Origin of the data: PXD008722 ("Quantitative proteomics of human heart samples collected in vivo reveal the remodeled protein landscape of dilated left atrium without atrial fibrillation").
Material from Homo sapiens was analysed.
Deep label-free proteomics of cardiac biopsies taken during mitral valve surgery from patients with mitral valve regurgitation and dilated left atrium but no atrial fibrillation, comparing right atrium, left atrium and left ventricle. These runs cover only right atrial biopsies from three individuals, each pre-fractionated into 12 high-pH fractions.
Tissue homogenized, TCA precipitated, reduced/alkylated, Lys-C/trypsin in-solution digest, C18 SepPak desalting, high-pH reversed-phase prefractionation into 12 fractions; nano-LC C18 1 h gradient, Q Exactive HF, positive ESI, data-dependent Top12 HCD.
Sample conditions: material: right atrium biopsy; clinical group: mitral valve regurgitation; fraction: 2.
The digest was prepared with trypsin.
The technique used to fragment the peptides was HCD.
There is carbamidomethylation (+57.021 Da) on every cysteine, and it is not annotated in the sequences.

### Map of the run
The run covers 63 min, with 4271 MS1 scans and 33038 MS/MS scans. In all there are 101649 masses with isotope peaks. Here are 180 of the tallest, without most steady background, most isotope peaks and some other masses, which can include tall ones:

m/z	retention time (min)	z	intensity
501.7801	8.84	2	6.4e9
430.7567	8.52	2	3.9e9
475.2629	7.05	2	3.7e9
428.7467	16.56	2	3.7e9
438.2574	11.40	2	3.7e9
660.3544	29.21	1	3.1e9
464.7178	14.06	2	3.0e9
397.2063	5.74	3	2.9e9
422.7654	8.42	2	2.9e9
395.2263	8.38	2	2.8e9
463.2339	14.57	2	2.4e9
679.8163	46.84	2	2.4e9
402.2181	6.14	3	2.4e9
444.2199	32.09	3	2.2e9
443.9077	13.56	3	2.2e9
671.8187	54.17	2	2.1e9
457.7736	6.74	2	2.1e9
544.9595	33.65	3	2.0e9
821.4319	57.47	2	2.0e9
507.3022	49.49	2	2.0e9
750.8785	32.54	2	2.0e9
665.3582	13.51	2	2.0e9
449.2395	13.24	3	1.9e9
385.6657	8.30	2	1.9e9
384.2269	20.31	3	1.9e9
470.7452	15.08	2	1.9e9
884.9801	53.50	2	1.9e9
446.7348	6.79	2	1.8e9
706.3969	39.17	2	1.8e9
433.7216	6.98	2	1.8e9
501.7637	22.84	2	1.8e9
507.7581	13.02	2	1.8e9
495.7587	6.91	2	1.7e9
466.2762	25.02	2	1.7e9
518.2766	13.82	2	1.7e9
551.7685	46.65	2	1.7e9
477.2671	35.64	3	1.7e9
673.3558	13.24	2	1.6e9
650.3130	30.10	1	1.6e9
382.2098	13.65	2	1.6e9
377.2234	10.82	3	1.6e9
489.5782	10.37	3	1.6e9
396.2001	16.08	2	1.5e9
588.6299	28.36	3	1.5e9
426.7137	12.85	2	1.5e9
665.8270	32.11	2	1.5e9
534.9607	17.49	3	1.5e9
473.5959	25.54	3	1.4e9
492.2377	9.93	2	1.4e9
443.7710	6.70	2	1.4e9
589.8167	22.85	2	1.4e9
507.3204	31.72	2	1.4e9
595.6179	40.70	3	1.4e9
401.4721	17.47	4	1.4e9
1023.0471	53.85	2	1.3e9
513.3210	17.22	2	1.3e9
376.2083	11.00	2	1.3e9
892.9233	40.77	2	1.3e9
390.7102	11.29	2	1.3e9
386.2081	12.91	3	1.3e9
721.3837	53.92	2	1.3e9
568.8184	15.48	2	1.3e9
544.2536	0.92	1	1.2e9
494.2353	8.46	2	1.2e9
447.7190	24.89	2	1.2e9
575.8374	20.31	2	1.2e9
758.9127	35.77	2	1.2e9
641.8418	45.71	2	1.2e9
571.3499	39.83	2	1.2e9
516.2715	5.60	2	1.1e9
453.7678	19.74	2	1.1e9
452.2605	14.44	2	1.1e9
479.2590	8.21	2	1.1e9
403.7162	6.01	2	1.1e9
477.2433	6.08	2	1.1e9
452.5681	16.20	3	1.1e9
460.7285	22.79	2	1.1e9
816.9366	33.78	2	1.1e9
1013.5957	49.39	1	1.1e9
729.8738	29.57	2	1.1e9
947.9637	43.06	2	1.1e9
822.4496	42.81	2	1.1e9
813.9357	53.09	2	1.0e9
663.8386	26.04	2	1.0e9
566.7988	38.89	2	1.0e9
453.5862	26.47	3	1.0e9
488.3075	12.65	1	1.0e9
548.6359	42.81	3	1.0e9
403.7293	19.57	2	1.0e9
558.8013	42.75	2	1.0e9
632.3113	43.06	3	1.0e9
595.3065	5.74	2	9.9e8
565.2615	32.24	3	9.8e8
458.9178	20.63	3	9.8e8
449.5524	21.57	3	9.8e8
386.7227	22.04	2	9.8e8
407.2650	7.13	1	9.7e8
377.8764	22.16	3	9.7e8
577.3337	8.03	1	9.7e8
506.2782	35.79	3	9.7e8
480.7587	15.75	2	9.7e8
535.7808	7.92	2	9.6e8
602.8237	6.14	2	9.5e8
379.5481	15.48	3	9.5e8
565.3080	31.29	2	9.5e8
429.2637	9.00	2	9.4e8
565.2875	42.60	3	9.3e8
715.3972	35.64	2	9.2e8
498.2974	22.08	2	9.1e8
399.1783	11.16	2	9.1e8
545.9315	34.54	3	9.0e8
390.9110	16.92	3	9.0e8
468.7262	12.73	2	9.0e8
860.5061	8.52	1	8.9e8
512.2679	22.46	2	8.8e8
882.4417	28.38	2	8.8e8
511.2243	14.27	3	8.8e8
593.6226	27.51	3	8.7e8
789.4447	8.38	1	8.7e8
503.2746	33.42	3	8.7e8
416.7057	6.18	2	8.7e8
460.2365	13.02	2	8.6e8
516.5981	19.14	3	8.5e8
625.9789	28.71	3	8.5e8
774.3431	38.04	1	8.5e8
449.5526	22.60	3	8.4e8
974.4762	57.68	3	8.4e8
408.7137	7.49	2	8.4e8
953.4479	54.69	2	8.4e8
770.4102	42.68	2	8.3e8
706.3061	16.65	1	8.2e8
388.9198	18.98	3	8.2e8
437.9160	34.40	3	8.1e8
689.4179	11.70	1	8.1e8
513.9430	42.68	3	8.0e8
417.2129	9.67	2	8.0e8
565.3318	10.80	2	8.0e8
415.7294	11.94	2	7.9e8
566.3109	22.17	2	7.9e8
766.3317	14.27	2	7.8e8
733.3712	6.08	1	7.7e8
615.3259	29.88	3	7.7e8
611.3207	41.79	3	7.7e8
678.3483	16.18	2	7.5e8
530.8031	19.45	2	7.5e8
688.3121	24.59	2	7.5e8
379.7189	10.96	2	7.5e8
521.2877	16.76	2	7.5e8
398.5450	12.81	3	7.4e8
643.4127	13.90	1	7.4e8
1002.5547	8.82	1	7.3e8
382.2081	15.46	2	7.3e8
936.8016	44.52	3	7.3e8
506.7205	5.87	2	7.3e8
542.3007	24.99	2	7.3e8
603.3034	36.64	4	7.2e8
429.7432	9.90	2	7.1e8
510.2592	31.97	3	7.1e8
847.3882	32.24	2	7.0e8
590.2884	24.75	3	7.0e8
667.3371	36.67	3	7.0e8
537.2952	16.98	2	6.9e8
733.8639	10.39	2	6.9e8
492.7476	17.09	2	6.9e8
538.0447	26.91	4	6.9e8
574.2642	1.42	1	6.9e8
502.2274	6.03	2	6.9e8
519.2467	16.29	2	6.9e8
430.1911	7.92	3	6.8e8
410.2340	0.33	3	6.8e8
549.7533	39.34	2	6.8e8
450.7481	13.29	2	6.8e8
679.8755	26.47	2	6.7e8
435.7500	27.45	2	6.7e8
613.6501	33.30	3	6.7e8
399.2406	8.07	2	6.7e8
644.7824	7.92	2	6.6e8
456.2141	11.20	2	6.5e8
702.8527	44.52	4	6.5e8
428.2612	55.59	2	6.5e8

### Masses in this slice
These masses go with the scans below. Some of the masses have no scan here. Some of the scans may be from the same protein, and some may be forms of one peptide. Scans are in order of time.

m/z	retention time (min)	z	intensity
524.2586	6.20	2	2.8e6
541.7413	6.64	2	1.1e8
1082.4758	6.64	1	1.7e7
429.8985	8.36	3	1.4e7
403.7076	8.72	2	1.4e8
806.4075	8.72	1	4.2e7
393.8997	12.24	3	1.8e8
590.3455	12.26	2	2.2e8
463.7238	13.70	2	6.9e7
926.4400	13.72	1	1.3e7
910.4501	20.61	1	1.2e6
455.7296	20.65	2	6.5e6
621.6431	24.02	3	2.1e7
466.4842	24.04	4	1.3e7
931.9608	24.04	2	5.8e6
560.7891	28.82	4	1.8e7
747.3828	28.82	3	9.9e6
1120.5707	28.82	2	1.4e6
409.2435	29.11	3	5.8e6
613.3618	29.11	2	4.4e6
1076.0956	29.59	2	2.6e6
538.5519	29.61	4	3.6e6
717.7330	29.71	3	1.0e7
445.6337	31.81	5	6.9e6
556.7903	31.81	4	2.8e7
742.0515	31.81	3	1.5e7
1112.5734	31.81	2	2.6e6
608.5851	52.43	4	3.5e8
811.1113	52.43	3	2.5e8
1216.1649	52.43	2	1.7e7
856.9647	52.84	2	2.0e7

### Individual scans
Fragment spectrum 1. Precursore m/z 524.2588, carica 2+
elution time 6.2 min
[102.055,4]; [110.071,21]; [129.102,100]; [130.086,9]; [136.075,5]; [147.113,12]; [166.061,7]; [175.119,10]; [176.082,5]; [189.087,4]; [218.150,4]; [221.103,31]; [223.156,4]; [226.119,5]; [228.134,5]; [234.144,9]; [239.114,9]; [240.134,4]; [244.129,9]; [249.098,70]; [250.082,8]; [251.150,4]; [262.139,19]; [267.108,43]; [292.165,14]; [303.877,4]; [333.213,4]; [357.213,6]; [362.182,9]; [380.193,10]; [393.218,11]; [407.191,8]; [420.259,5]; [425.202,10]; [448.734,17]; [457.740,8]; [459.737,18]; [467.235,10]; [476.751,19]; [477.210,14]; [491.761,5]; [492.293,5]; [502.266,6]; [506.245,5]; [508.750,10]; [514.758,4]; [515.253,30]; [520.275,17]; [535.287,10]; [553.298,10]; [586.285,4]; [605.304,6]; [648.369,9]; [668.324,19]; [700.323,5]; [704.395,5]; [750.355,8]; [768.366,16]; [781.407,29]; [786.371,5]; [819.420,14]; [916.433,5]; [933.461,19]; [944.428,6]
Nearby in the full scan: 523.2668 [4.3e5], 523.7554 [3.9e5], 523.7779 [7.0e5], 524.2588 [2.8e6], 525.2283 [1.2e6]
Shortlist:
  EHIDKYKN(deam) [firm]
From: Medium-chain specific acyl-CoA dehydrogenase, mitochondrial (ACADM, P11310)
Peak annotations: 249.098: b2-H2O; 267.108: b2; 515.253: precursor-H2O++; 781.407: y6; 110.071: H immonium; 668.324: y5; 262.139: y2; 459.737: y7++; 448.734: b7-H2O++; 520.275: internal-IDKY; 768.366: b6-H2O; 477.210: b4-H2O; 292.165: internal-KY; 425.202: y3; 553.298: y4; 380.193: b3; 535.287: y4-H2O; 244.129: y2-H2O; 362.182: b3-H2O; 239.114: a2; 457.740: b7++; 407.191: y3-H2O; 357.213: internal-IDK; 605.304: b5-H2O; 136.075: Y immonium; 420.259: internal-KYK; 786.371: b6; 251.150: internal-HI; 102.055: a1; 223.156: internal-HI-CO

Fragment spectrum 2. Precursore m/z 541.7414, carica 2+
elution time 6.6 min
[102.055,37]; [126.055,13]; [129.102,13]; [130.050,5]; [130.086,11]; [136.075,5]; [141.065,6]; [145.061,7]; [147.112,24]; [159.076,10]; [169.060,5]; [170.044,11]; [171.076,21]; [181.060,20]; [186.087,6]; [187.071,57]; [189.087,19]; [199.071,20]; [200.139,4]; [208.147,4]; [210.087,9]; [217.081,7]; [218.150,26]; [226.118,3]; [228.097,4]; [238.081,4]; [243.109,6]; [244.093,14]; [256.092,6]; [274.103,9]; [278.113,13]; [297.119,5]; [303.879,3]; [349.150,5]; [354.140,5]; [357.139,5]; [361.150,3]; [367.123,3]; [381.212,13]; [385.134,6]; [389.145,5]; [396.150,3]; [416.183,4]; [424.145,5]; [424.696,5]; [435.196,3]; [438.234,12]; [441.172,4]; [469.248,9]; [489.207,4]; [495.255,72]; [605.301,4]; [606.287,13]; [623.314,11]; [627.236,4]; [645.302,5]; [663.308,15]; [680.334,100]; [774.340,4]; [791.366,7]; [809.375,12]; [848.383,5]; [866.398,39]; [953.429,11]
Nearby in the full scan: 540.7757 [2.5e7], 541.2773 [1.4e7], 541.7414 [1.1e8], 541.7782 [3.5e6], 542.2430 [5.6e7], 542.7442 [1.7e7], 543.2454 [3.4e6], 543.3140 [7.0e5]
Shortlist:
  ESGEGQGGYAK [firm]
From: NAD(P) transhydrogenase, mitochondrial (NNT, Q13423)
Peak annotations: 680.334: y7; 495.255: y5; 187.071: internal-GE; 866.398: y9; 102.055: a1; 218.150: y2; 147.112: y1; 199.071: b2-H2O; 189.087: a2; 663.308: y7-NH3; 244.093: internal-GEG; 606.287: y6-NH3; 129.102: y1-H2O; 381.212: y3; 278.113: internal-GGY; 438.234: y4; 809.375: y8; 130.086: y1-NH3; 953.429: y10; 623.314: y6; 159.076: internal-GE-CO; 274.103: b3; 791.366: y8-H2O; 145.061: internal-SG; 217.081: b2; 186.087: internal-GQ; 256.092: b3-H2O; 385.134: b4-H2O; 243.109: internal-GQG; 848.383: y9-H2O; 136.075: Y immonium; 349.150: internal-GGYA; 169.060: internal-GE-H2O; 424.696: y9-H2O++; 200.139: y2-H2O; 627.236: b7-H2O

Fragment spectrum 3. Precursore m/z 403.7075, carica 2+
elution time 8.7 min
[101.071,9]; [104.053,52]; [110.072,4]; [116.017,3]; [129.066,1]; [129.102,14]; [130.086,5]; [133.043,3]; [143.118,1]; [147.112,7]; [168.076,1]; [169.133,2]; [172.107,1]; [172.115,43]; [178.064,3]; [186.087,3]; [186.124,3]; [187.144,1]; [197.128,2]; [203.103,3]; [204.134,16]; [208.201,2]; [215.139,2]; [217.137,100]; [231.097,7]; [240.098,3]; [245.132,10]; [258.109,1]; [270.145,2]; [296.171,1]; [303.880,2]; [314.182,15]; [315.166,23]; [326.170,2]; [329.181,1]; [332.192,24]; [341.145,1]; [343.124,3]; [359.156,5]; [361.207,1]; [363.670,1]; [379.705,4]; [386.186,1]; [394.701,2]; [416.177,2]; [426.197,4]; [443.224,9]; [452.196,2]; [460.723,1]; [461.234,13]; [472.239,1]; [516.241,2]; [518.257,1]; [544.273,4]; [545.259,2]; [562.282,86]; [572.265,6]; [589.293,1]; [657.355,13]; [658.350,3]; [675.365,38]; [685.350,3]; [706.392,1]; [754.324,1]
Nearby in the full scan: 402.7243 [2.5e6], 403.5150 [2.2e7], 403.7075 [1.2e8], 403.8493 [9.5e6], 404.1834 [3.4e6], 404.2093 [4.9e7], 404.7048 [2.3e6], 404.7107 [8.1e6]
Shortlist:
  MLTEQGK [firm]
From: NAD(P) transhydrogenase, mitochondrial (NNT, Q13423)
Peak annotations: 217.137: a2; 562.282: y5; 104.053: M immonium; 675.365: y6; 332.192: y3; 315.166: y3-NH3; 204.134: y2; 314.182: y3-H2O; 129.102: y1-H2O; 461.234: y4; 657.355: y6-H2O; 245.132: b2; 443.224: y4-H2O; 101.071: Q immonium; 147.112: y1; 231.097: internal-TE; 130.086: y1-NH3; 359.156: internal-TEQ; 544.273: y5-H2O; 203.103: internal-TE-CO; 186.124: y2-H2O; 186.087: internal-QG; 240.098: internal-EQ-H2O; 416.177: internal-TEQG; 197.128: internal-LT-H2O; 215.139: internal-LT; 545.259: y5-NH3; 394.701: precursor-H2O++; 258.109: internal-EQ; 329.181: y6-H2O++; 341.145: internal-TEQ-H2O; 187.144: internal-LT-CO; 472.239: internal-LTEQ

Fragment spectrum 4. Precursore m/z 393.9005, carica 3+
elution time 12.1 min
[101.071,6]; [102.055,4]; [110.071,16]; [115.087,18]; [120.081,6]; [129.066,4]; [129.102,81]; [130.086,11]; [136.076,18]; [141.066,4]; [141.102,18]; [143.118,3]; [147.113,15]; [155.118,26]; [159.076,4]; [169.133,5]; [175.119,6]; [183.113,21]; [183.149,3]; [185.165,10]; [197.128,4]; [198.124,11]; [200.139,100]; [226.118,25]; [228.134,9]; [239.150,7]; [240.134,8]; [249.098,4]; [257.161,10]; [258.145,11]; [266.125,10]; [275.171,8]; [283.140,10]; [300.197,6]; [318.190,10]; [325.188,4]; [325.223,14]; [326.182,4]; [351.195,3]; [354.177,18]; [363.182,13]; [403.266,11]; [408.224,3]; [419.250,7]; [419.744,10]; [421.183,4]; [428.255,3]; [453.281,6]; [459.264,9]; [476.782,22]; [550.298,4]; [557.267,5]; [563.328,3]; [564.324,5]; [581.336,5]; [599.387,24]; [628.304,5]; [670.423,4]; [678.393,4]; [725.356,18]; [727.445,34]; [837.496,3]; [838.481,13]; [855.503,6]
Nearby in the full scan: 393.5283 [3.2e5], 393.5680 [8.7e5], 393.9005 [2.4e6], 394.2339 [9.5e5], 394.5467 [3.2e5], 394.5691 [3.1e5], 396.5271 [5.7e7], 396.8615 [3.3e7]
Shortlist:
  NIPQGAPVKQK [firm]
From: NAD(P) transhydrogenase, mitochondrial (NNT, Q13423)
Peak annotations: 200.139: a2; 129.102: y1-H2O; 727.445: y7; 226.118: internal-GAP; 599.387: y5; 476.782: y9++; 354.177: internal-PQGA; 147.113: y1; 325.223: internal-PVK; 838.481: y8-NH3; 130.086: y1-NH3; 403.266: y3; 258.145: y2-NH3; 419.744: y8-NH3++; 283.140: internal-PQG; 318.190: y9+++; 257.161: y2-H2O; 228.134: b2; 275.171: y2; 855.503: y8; 300.197: y5++; 101.071: Q immonium; 453.281: internal-PVKQ; 325.188: b3; 550.298: internal-PQGAPV; 670.423: y6; 428.255: y8++

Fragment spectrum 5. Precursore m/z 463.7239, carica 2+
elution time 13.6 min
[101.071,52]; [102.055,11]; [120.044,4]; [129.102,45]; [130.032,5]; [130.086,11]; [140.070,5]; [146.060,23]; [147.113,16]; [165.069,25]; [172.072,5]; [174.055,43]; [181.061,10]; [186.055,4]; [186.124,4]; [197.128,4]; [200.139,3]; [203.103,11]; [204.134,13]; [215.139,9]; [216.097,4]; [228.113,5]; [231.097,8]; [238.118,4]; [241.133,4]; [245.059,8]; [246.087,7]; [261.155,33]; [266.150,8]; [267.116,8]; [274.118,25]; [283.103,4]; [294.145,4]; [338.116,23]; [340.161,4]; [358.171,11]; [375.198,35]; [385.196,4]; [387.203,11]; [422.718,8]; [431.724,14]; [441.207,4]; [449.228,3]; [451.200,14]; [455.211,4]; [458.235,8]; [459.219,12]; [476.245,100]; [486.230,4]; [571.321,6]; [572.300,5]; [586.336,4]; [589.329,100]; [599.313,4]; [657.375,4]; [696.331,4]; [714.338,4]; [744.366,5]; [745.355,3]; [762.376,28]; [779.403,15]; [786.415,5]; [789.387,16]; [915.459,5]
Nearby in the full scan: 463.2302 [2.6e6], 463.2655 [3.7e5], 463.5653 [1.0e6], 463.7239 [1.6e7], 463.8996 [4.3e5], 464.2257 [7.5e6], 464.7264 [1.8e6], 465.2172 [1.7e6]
Shortlist:
  M(ox)W(kyn)ITNGGK [good]
From: Medium-chain specific acyl-CoA dehydrogenase, mitochondrial (ACADM, P11310)
Peak annotations: 476.245: y5; 589.329: y6; 129.102: y1-H2O; 375.198: y4; 261.155: y3; 762.376: y7-NH3; 274.118: b2-CH4SO; 338.116: b2; 147.113: y1; 779.403: y7; 431.724: precursor-CH4SO++; 451.200: b3; 204.134: y2; 459.219: y5-NH3; 358.171: y4-NH3; 130.086: y1-NH3; 387.203: b3-CH4SO; 215.139: internal-IT; 458.235: y5-H2O; 571.321: y6-H2O; 572.300: y6-NH3; 172.072: internal-NG; 186.124: y2-H2O; 216.097: internal-TN; 197.128: internal-IT-H2O; 455.211: precursor-NH3++

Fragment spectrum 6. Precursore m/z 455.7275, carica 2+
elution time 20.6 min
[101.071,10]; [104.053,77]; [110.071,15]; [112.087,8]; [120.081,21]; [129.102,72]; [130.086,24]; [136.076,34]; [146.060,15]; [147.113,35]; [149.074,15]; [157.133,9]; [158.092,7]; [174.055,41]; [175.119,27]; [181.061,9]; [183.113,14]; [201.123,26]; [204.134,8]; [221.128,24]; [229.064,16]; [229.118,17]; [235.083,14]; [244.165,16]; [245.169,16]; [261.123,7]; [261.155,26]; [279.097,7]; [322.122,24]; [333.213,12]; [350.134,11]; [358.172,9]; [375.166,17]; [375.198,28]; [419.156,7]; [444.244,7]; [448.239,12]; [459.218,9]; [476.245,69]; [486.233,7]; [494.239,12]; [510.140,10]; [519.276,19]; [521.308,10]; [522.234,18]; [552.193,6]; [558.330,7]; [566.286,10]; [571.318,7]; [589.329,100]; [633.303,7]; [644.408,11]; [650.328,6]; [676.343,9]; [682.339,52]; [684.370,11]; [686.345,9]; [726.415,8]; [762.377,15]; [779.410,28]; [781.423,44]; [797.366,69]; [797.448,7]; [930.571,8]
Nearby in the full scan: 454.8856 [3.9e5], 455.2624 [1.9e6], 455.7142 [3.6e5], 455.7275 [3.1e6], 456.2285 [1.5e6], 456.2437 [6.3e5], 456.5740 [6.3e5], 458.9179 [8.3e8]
Compared with scan 5, this peptide measures about 15.99 Da lighter. Recurring here: that scan's y1, y2, y3, y4, y5, y6 and y7. Shifted by that mass: that scan's b2 to 322.122.
Shortlist:
  MW(kyn)ITNGGK [good]
From: Medium-chain specific acyl-CoA dehydrogenase, mitochondrial (ACADM, P11310)
Peak annotations: 589.329: y6; 104.053: M immonium; 129.102: y1-H2O; 476.245: y5; 147.113: y1; 375.198: y4; 779.410: y7; 261.155: y3; 130.086: y1-NH3; 322.122: b2; 762.377: y7-NH3; 459.218: y5-NH3; 358.172: y4-NH3; 204.134: y2; 571.318: y6-H2O

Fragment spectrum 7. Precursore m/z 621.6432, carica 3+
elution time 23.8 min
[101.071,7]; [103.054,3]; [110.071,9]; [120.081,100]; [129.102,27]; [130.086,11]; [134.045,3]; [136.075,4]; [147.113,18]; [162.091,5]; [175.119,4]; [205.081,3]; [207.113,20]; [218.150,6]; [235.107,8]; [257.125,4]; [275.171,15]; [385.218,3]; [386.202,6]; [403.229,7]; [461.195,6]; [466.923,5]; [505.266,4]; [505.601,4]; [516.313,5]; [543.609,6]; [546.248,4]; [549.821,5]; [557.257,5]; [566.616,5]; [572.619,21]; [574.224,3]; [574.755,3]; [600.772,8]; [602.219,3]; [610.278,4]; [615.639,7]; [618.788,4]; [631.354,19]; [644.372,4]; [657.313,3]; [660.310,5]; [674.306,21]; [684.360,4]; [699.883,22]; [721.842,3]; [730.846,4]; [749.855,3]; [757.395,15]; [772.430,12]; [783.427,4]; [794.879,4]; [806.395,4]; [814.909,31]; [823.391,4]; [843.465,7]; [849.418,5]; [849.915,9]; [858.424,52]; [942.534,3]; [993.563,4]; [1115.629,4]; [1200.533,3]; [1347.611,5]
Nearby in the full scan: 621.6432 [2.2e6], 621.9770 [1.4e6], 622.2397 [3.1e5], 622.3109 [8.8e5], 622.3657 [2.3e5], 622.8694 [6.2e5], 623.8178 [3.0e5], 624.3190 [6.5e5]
Shortlist:
  FSDDHYRVAGAQIQGAK [firm]
From: NAD(P) transhydrogenase, mitochondrial (NNT, Q13423)
Peak annotations: 120.081: F immonium; 858.424: y16++; 814.909: y15++; 129.102: y1-H2O; 699.883: y13++; 674.306: b12++; 572.619: y16+++; 207.113: a2; 631.354: y12++; 147.113: y1; 757.395: y14++; 275.171: y3; 772.430: y8; 130.086: y1-NH3; 849.915: y16-H2O++ 13C; 110.071: H immonium; 235.107: b2; 403.229: y4; 101.071: Q immonium; 615.639: precursor-H2O+++; 843.465: y9; 461.195: b7++; 543.609: y15+++; 218.150: y2; 386.202: y4-NH3; 516.313: y5; 549.821: y11++; 849.418: y16-H2O++; 1347.611: b12; 730.846: b13++; 136.075: Y immonium; 823.391: b15++; 546.248: b9++; 505.601: y14+++ 13C; 257.125: internal-GAQ; 644.372: y6; 505.266: y14+++; 806.395: y15-NH3++; 794.879: b14++; 610.278: b11++; 942.534: y10; 574.224: a5; 574.755: b10++; 385.218: y4-H2O; 602.219: b5; 721.842: b13-H2O++

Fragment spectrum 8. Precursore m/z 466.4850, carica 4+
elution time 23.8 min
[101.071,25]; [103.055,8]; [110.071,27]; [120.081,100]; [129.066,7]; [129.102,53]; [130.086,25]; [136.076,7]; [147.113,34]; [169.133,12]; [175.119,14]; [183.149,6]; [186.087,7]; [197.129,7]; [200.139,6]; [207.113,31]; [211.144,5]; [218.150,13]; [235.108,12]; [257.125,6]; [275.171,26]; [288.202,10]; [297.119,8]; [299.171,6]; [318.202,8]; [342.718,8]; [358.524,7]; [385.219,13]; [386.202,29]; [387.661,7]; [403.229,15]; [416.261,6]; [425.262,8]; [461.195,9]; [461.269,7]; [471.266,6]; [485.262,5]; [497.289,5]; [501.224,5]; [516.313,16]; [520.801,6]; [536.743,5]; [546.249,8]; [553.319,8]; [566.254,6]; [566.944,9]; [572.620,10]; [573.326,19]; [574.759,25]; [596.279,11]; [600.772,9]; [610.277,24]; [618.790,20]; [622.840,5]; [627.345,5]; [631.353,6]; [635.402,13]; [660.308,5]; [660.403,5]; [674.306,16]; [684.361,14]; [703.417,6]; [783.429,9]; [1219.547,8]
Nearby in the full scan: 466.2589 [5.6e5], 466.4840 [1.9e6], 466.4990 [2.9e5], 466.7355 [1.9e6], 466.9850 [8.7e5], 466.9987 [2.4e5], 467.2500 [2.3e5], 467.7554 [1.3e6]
Same neutral mass as scan 7, at another charge and at about the same time. Recurring here: that scan's b12++, y1, y2, y3, y4, y5, y12++ and y16+++.
Shortlist:
  FSDDHYRVAGAQIQGAK [firm]
From: NAD(P) transhydrogenase, mitochondrial (NNT, Q13423)
Peak annotations: 120.081: F immonium; 129.102: y1-H2O; 147.113: y1; 207.113: a2; 386.202: y4-NH3; 110.071: H immonium; 275.171: y3; 101.071: Q immonium; 574.759: b10++; 130.086: y1-NH3; 610.277: b11++; 674.306: b12++; 516.313: y5; 403.229: y4; 218.150: y2; 385.219: y4-H2O; 235.108: b2; 572.620: y16+++; 461.195: b7++; 1219.547: b11; 546.249: b9++; 186.087: internal-QG; 129.066: internal-AG; 136.076: Y immonium; 257.125: internal-GAQ; 631.353: y12++; 200.139: y2-H2O; 299.171: internal-IQG; 622.840: y12-NH3++; 627.345: y6-NH3

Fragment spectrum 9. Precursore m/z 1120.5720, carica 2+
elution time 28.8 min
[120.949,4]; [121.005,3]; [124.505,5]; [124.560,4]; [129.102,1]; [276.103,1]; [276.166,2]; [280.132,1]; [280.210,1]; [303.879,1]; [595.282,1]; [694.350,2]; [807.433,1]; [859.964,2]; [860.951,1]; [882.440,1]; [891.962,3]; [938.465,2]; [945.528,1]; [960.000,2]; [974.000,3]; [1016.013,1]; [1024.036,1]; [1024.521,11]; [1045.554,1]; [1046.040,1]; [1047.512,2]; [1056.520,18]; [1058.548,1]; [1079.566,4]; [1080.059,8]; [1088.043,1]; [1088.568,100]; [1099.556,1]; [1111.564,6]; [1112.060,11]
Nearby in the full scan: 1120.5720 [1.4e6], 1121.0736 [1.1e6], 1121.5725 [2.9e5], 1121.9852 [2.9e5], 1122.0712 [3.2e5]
Shortlist:
  SLGAEHVITEEELRRPEM(ox)K [good]
From: Enoyl-[acyl-carrier-protein] reductase, mitochondrial (MECR, Q9BV79)
Peak annotations: 1088.568: precursor-CH4SO++; 1112.060: precursor-NH3++; 1111.564: precursor-H2O++; 974.000: b17++; 891.962: y14++; 859.964: y14-CH4SO++; 694.350: b7; 1047.512: b18++; 860.951: b15++; 595.282: b6; 945.528: y7; 129.102: y1-H2O; 807.433: b8

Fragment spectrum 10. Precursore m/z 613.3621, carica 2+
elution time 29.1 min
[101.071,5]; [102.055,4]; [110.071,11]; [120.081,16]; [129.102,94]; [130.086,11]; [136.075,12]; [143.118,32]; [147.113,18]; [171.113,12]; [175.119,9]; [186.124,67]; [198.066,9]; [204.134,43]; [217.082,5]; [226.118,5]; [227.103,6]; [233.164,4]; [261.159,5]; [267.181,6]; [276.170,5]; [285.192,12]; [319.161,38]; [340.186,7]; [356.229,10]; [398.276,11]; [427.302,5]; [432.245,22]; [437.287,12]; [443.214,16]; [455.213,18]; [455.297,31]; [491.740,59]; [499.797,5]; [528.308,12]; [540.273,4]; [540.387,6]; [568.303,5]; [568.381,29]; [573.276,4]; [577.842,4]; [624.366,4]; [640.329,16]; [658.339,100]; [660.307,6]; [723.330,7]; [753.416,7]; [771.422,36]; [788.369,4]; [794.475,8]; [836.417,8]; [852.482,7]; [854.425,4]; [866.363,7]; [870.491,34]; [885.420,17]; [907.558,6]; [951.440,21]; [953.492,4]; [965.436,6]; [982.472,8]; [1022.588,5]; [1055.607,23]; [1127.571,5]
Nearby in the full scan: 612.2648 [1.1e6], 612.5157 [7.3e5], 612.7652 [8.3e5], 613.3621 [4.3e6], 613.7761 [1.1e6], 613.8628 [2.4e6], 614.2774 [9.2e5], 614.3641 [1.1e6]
Shortlist:
  AVGKVIPELN(deam)GK [firm]
From: Glyceraldehyde-3-phosphate dehydrogenase (GAPDH, P04406)
Peak annotations: 658.339: y6; 129.102: y1-H2O; 186.124: y2-H2O; 204.134: y2; 319.161: y3; 771.422: y7; 870.491: y8; 143.118: a2; 455.297: b5; 568.381: b6; 1055.607: y10; 432.245: y4; 455.213: internal-PELN(deam); 147.113: y1; 640.329: y6-H2O; 437.287: b5-H2O; 171.113: b2; 285.192: internal-VGK; 528.308: y10++; 130.086: y1-NH3; 398.276: internal-GKVI; 356.229: b4; 794.475: b8; 340.186: internal-IPE; 852.482: y8-H2O; 753.416: y7-H2O; 227.103: internal-PE; 907.558: b9; 540.387: a6; 1022.588: b10; 427.302: a5; 499.797: y9++; 102.055: E immonium; 577.842: y11++

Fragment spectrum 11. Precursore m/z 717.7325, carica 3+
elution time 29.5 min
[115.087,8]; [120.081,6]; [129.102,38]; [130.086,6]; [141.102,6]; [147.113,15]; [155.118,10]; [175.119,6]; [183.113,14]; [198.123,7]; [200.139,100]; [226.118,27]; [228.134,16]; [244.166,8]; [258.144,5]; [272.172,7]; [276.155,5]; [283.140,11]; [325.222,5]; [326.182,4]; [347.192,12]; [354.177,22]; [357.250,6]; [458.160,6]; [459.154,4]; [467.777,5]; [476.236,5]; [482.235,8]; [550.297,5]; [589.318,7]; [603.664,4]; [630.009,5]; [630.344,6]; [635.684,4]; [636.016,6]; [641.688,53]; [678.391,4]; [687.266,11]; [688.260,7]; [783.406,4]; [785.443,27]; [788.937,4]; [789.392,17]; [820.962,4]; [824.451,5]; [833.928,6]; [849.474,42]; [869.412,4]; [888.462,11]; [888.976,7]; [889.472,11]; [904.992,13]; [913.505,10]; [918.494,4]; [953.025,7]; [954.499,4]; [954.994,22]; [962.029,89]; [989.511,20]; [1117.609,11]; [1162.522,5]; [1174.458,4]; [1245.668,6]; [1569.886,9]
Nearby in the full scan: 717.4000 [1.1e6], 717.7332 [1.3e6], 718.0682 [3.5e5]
Shortlist:
  NIPQGAPVKQKTVAELEAEK as its M+1 isotope [firm]
From: NAD(P) transhydrogenase, mitochondrial (NNT, Q13423)
Peak annotations: 200.139: a2; 962.029: y18++; 641.688: y18+++; 849.474: y16++; 129.102: y1-H2O; 785.443: y14++; 226.118: internal-PQ; 354.177: internal-PQGA; 989.511: y9; 789.392: y7; 228.134: b2; 147.113: y1; 904.992: y17-NH3++; 347.192: y3; 889.472: y8 13C; 1117.609: y10; 283.140: internal-PQG; 888.462: y8; 913.505: y17++; 1569.886: y14; 589.318: y5; 198.123: internal-PQ-CO; 953.025: y18-H2O++; 130.086: y1-NH3; 1245.668: y11; 325.222: internal-PVK; 258.144: y2-H2O; 550.297: y10-H2O++; 476.236: y4; 276.155: y2; 820.962: y15++

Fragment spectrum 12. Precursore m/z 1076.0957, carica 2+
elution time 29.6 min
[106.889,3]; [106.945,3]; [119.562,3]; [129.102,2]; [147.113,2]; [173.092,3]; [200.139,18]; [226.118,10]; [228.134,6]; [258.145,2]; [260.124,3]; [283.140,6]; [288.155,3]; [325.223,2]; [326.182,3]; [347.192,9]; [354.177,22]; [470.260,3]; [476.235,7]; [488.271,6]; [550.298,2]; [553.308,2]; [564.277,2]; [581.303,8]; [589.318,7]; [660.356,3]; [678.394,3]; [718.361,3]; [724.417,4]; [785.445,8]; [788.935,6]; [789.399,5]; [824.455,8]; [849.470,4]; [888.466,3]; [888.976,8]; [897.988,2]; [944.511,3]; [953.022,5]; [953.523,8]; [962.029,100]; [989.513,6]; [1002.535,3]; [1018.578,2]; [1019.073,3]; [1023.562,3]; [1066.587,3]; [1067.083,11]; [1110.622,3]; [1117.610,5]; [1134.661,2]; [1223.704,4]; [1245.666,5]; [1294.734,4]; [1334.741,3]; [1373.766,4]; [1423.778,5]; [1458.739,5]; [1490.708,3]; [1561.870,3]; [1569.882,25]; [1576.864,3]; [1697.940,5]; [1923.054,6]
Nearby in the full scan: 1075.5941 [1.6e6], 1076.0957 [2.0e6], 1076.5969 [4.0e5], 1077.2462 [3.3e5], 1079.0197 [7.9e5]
Shortlist:
  NIPQGAPVKQKTVAELEAEK as its M+1 isotope [firm]
From: NAD(P) transhydrogenase, mitochondrial (NNT, Q13423)
Peak annotations: 962.029: y18++; 1569.882: y14; 354.177: internal-PQGA; 200.139: a2; 1067.083: precursor-NH3++; 226.118: internal-PQ; 347.192: y3; 953.523: y18-NH3++; 785.445: y14++; 581.303: b6; 589.318: y5; 476.235: y4; 1923.054: y18; 989.513: y9; 283.140: internal-PQG; 228.134: b2; 1245.666: y11; 789.399: y7; 953.022: y18-H2O++; 1697.940: y16; 1117.610: y10; 849.470: y16++; 1373.766: y12; 1019.073: y19++ 13C; 718.361: y6; 1066.587: precursor-H2O++; 888.466: y8; 1561.870: b15; 1002.535: b19++; 550.298: y10-H2O++; 564.277: b6-NH3; 258.145: y2-H2O; 1018.578: y19++; 129.102: y1-H2O; 553.308: a6; 325.223: internal-PVK; 147.113: y1

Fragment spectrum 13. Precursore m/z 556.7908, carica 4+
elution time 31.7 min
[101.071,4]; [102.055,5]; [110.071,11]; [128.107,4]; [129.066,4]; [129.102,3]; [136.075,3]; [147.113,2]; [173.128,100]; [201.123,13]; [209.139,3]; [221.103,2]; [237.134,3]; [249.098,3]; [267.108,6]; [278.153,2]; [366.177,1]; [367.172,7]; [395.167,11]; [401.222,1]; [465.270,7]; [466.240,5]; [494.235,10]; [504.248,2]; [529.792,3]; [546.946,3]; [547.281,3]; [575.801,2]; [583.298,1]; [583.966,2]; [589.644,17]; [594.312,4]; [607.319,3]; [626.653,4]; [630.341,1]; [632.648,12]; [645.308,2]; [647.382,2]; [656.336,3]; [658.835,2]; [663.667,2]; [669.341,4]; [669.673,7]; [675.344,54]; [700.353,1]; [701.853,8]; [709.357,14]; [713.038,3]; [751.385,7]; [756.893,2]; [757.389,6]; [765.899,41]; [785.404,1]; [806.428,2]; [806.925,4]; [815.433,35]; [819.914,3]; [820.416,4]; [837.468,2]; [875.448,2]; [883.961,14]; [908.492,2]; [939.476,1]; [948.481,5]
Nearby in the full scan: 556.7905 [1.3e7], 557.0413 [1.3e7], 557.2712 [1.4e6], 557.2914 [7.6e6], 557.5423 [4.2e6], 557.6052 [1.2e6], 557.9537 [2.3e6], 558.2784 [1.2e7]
Shortlist:
  SLGAEHVITEEELRRPEMK [firm]
From: Enoyl-[acyl-carrier-protein] reductase, mitochondrial (MECR, Q9BV79)
Peak annotations: 173.128: a2; 675.344: y17+++; 765.899: y12++; 815.433: y13++; 589.644: y14+++; 709.357: y11++; 883.961: y14++; 201.123: b2; 110.071: H immonium; 395.167: internal-GAEH; 465.270: y7++; 757.389: y12-NH3++; 267.108: internal-EH; 948.481: y15++; 102.055: E immonium; 806.925: y13-NH3++; 129.066: internal-GA; 594.312: y9++; 101.071: internal-GA-CO; 713.038: y18+++; 237.134: internal-HV; 249.098: internal-EH-H2O; 129.102: y1-H2O; 209.139: internal-HV-CO; 529.792: y8++; 656.336: y16+++; 875.448: y14-NH3++; 756.893: y12-H2O++; 147.113: y1; 658.835: y10++; 806.428: y13-H2O++; 504.248: y4; 278.153: y2; 939.476: y15-H2O++; 366.177: internal-EHV; 700.353: y11-H2O++

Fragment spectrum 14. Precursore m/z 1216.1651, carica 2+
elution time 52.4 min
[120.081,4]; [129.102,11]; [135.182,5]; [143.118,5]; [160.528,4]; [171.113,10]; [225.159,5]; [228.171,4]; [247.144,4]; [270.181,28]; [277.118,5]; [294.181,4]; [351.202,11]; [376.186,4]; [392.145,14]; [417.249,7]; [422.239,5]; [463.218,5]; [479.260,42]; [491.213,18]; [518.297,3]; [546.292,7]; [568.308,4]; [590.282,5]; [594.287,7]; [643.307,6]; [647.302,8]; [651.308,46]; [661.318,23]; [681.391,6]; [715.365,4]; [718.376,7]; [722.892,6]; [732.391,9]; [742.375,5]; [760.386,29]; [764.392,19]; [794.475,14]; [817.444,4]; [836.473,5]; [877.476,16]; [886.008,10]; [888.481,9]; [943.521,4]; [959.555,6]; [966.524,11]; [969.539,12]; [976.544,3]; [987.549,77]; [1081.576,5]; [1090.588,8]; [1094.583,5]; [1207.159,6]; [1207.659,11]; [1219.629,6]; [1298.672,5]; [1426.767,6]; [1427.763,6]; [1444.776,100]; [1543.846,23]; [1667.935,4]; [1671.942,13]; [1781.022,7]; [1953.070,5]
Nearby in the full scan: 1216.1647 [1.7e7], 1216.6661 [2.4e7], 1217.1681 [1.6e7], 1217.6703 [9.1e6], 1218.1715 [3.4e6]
Shortlist:
  GIVFEDVKVPKENVLIGDGAGFK [firm]
From: Medium-chain specific acyl-CoA dehydrogenase, mitochondrial (ACADM, P11310)
Peak annotations: 1444.776: y14; 987.549: b9; 651.308: y7; 479.260: y5; 760.386: b7; 270.181: b3; 1543.846: y15; 661.318: b6; 764.392: y8; 491.213: internal-VFED; 877.476: y9; 392.145: internal-FED; 1671.942: y16; 969.539: b9-H2O; 129.102: y1-H2O; 351.202: y3; 1207.659: precursor-NH3++; 886.008: y17++; 171.113: b2; 732.391: a7; 888.481: b8; 1090.588: y11; 417.249: b4; 594.287: y6; 546.292: b5; 1781.022: b16; 681.391: internal-PKENVL; 959.555: a9; 1427.763: y14-NH3; 1426.767: y14-H2O; 722.892: y14++; 643.307: b6-H2O; 1207.159: precursor-H2O++; 1219.629: y12; 742.375: b7-H2O; 143.118: a2; 1953.070: b18; 422.239: y4; 277.118: internal-FE; 1081.576: y20++; 836.473: y16++; 247.144: internal-VF; 294.181: y2; 943.521: y18++; 1667.935: b15; 568.308: internal-PKENV; 120.081: F immonium; 228.171: internal-VK; 376.186: internal-VFE; 976.544: y10; 518.297: a5

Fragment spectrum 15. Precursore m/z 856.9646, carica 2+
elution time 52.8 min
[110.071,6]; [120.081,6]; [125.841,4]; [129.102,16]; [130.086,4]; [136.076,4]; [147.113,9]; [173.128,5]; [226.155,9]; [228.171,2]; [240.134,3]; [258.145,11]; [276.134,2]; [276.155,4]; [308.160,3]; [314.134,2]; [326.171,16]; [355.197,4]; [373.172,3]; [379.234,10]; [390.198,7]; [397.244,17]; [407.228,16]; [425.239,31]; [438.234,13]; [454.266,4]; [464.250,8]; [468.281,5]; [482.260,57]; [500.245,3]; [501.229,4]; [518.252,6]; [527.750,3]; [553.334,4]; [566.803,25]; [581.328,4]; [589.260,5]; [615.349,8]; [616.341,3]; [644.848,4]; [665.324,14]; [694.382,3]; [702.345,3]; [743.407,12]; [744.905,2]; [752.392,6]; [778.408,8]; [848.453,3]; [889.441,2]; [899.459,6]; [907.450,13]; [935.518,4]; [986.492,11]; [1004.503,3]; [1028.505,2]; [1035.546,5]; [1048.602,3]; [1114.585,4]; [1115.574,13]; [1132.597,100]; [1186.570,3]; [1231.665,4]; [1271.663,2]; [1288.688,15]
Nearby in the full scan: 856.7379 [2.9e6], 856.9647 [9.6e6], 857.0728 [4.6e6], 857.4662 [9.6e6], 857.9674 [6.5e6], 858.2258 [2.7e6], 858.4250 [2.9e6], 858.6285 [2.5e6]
Shortlist:
  (pyro)-QLTVGVPKEIFQNEK [firm]
From: NAD(P) transhydrogenase, mitochondrial (NNT, Q13423)
Peak annotations: 1132.597: y9; 482.260: b5; 425.239: b4; 566.803: y9++; 397.244: a4; 326.171: b3; 407.228: b4-H2O; 129.102: y1-H2O; 1288.688: y11; 665.324: y5; 907.450: y7; 1115.574: y9-NH3; 743.407: internal-PKEIFQ; 258.145: y2-H2O; 226.155: internal-PK; 147.113: y1; 464.250: b5-H2O; 615.349: internal-PKEIF; 778.408: y6; 390.198: y3; 120.081: F immonium; 518.252: y4; 1035.546: y8; 468.281: internal-PKEI; 130.086: y1-NH3; 1114.585: y9-H2O; 355.197: internal-PKE; 454.266: a5; 553.334: a6; 935.518: b9; 1231.665: y10; 644.848: y11++; 276.155: y2; 501.229: y4-NH3; 581.328: b6; 1048.602: b10; 848.453: precursor-NH3++; 373.172: y3-NH3; 308.160: b3-H2O; 694.382: y12++; 500.245: y4-H2O; 616.341: y10++; 744.905: y13++; 276.134: internal-FQ; 1271.663: y11-NH3; 889.441: y7-H2O

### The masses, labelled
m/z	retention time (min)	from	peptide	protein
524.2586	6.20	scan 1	EHIDKYKN(deam)	ACADM
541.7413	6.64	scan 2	ESGEGQGGYAK	NNT
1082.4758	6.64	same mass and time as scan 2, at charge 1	ESGEGQGGYAK	NNT
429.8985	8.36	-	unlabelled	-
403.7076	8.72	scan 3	MLTEQGK	NNT
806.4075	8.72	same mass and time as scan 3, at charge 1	MLTEQGK	NNT
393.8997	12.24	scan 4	NIPQGAPVKQK	NNT
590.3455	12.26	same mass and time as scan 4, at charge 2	NIPQGAPVKQK	NNT
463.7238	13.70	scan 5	M(ox)W(kyn)ITNGGK	ACADM
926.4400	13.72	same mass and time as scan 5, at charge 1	M(ox)W(kyn)ITNGGK	ACADM
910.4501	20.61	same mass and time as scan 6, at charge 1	MW(kyn)ITNGGK	ACADM
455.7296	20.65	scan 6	MW(kyn)ITNGGK	ACADM
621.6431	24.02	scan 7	FSDDHYRVAGAQIQGAK	NNT
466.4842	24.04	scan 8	FSDDHYRVAGAQIQGAK	NNT
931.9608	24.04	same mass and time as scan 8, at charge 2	FSDDHYRVAGAQIQGAK	NNT
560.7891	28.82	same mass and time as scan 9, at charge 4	SLGAEHVITEEELRRPEM(ox)K	MECR
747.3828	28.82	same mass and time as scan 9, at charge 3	SLGAEHVITEEELRRPEM(ox)K	MECR
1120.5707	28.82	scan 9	SLGAEHVITEEELRRPEM(ox)K	MECR
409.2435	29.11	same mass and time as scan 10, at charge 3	AVGKVIPELN(deam)GK	GAPDH
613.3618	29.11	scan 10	AVGKVIPELN(deam)GK	GAPDH
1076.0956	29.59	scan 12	NIPQGAPVKQKTVAELEAEK as its M+1 isotope	NNT
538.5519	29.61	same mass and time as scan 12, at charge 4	NIPQGAPVKQKTVAELEAEK as its M+1 isotope	NNT
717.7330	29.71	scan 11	NIPQGAPVKQKTVAELEAEK as its M+1 isotope	NNT
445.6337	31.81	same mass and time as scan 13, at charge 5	SLGAEHVITEEELRRPEMK	MECR
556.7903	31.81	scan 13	SLGAEHVITEEELRRPEMK	MECR
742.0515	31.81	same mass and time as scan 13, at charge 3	SLGAEHVITEEELRRPEMK	MECR
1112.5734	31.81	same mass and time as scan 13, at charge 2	SLGAEHVITEEELRRPEMK	MECR
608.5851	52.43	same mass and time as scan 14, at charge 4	GIVFEDVKVPKENVLIGDGAGFK	ACADM
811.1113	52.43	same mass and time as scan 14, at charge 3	GIVFEDVKVPKENVLIGDGAGFK	ACADM
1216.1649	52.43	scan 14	GIVFEDVKVPKENVLIGDGAGFK	ACADM
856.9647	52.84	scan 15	(pyro)-QLTVGVPKEIFQNEK	NNT

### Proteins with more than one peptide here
- Scans 1, 5, 6 and 14: 3 peptides of Medium-chain specific acyl-CoA dehydrogenase, mitochondrial (ACADM, P11310). These scans cover residues 190-197, 249-271 and 414-421 of its 421 residues.
- Scans 2, 3, 4, 7, 8, 11, 12 and 15: 6 peptides of NAD(P) transhydrogenase, mitochondrial (NNT, Q13423). These scans cover residues 56-70, 101-117, 280-290, 443-462 and 950-956 of its 1086 residues.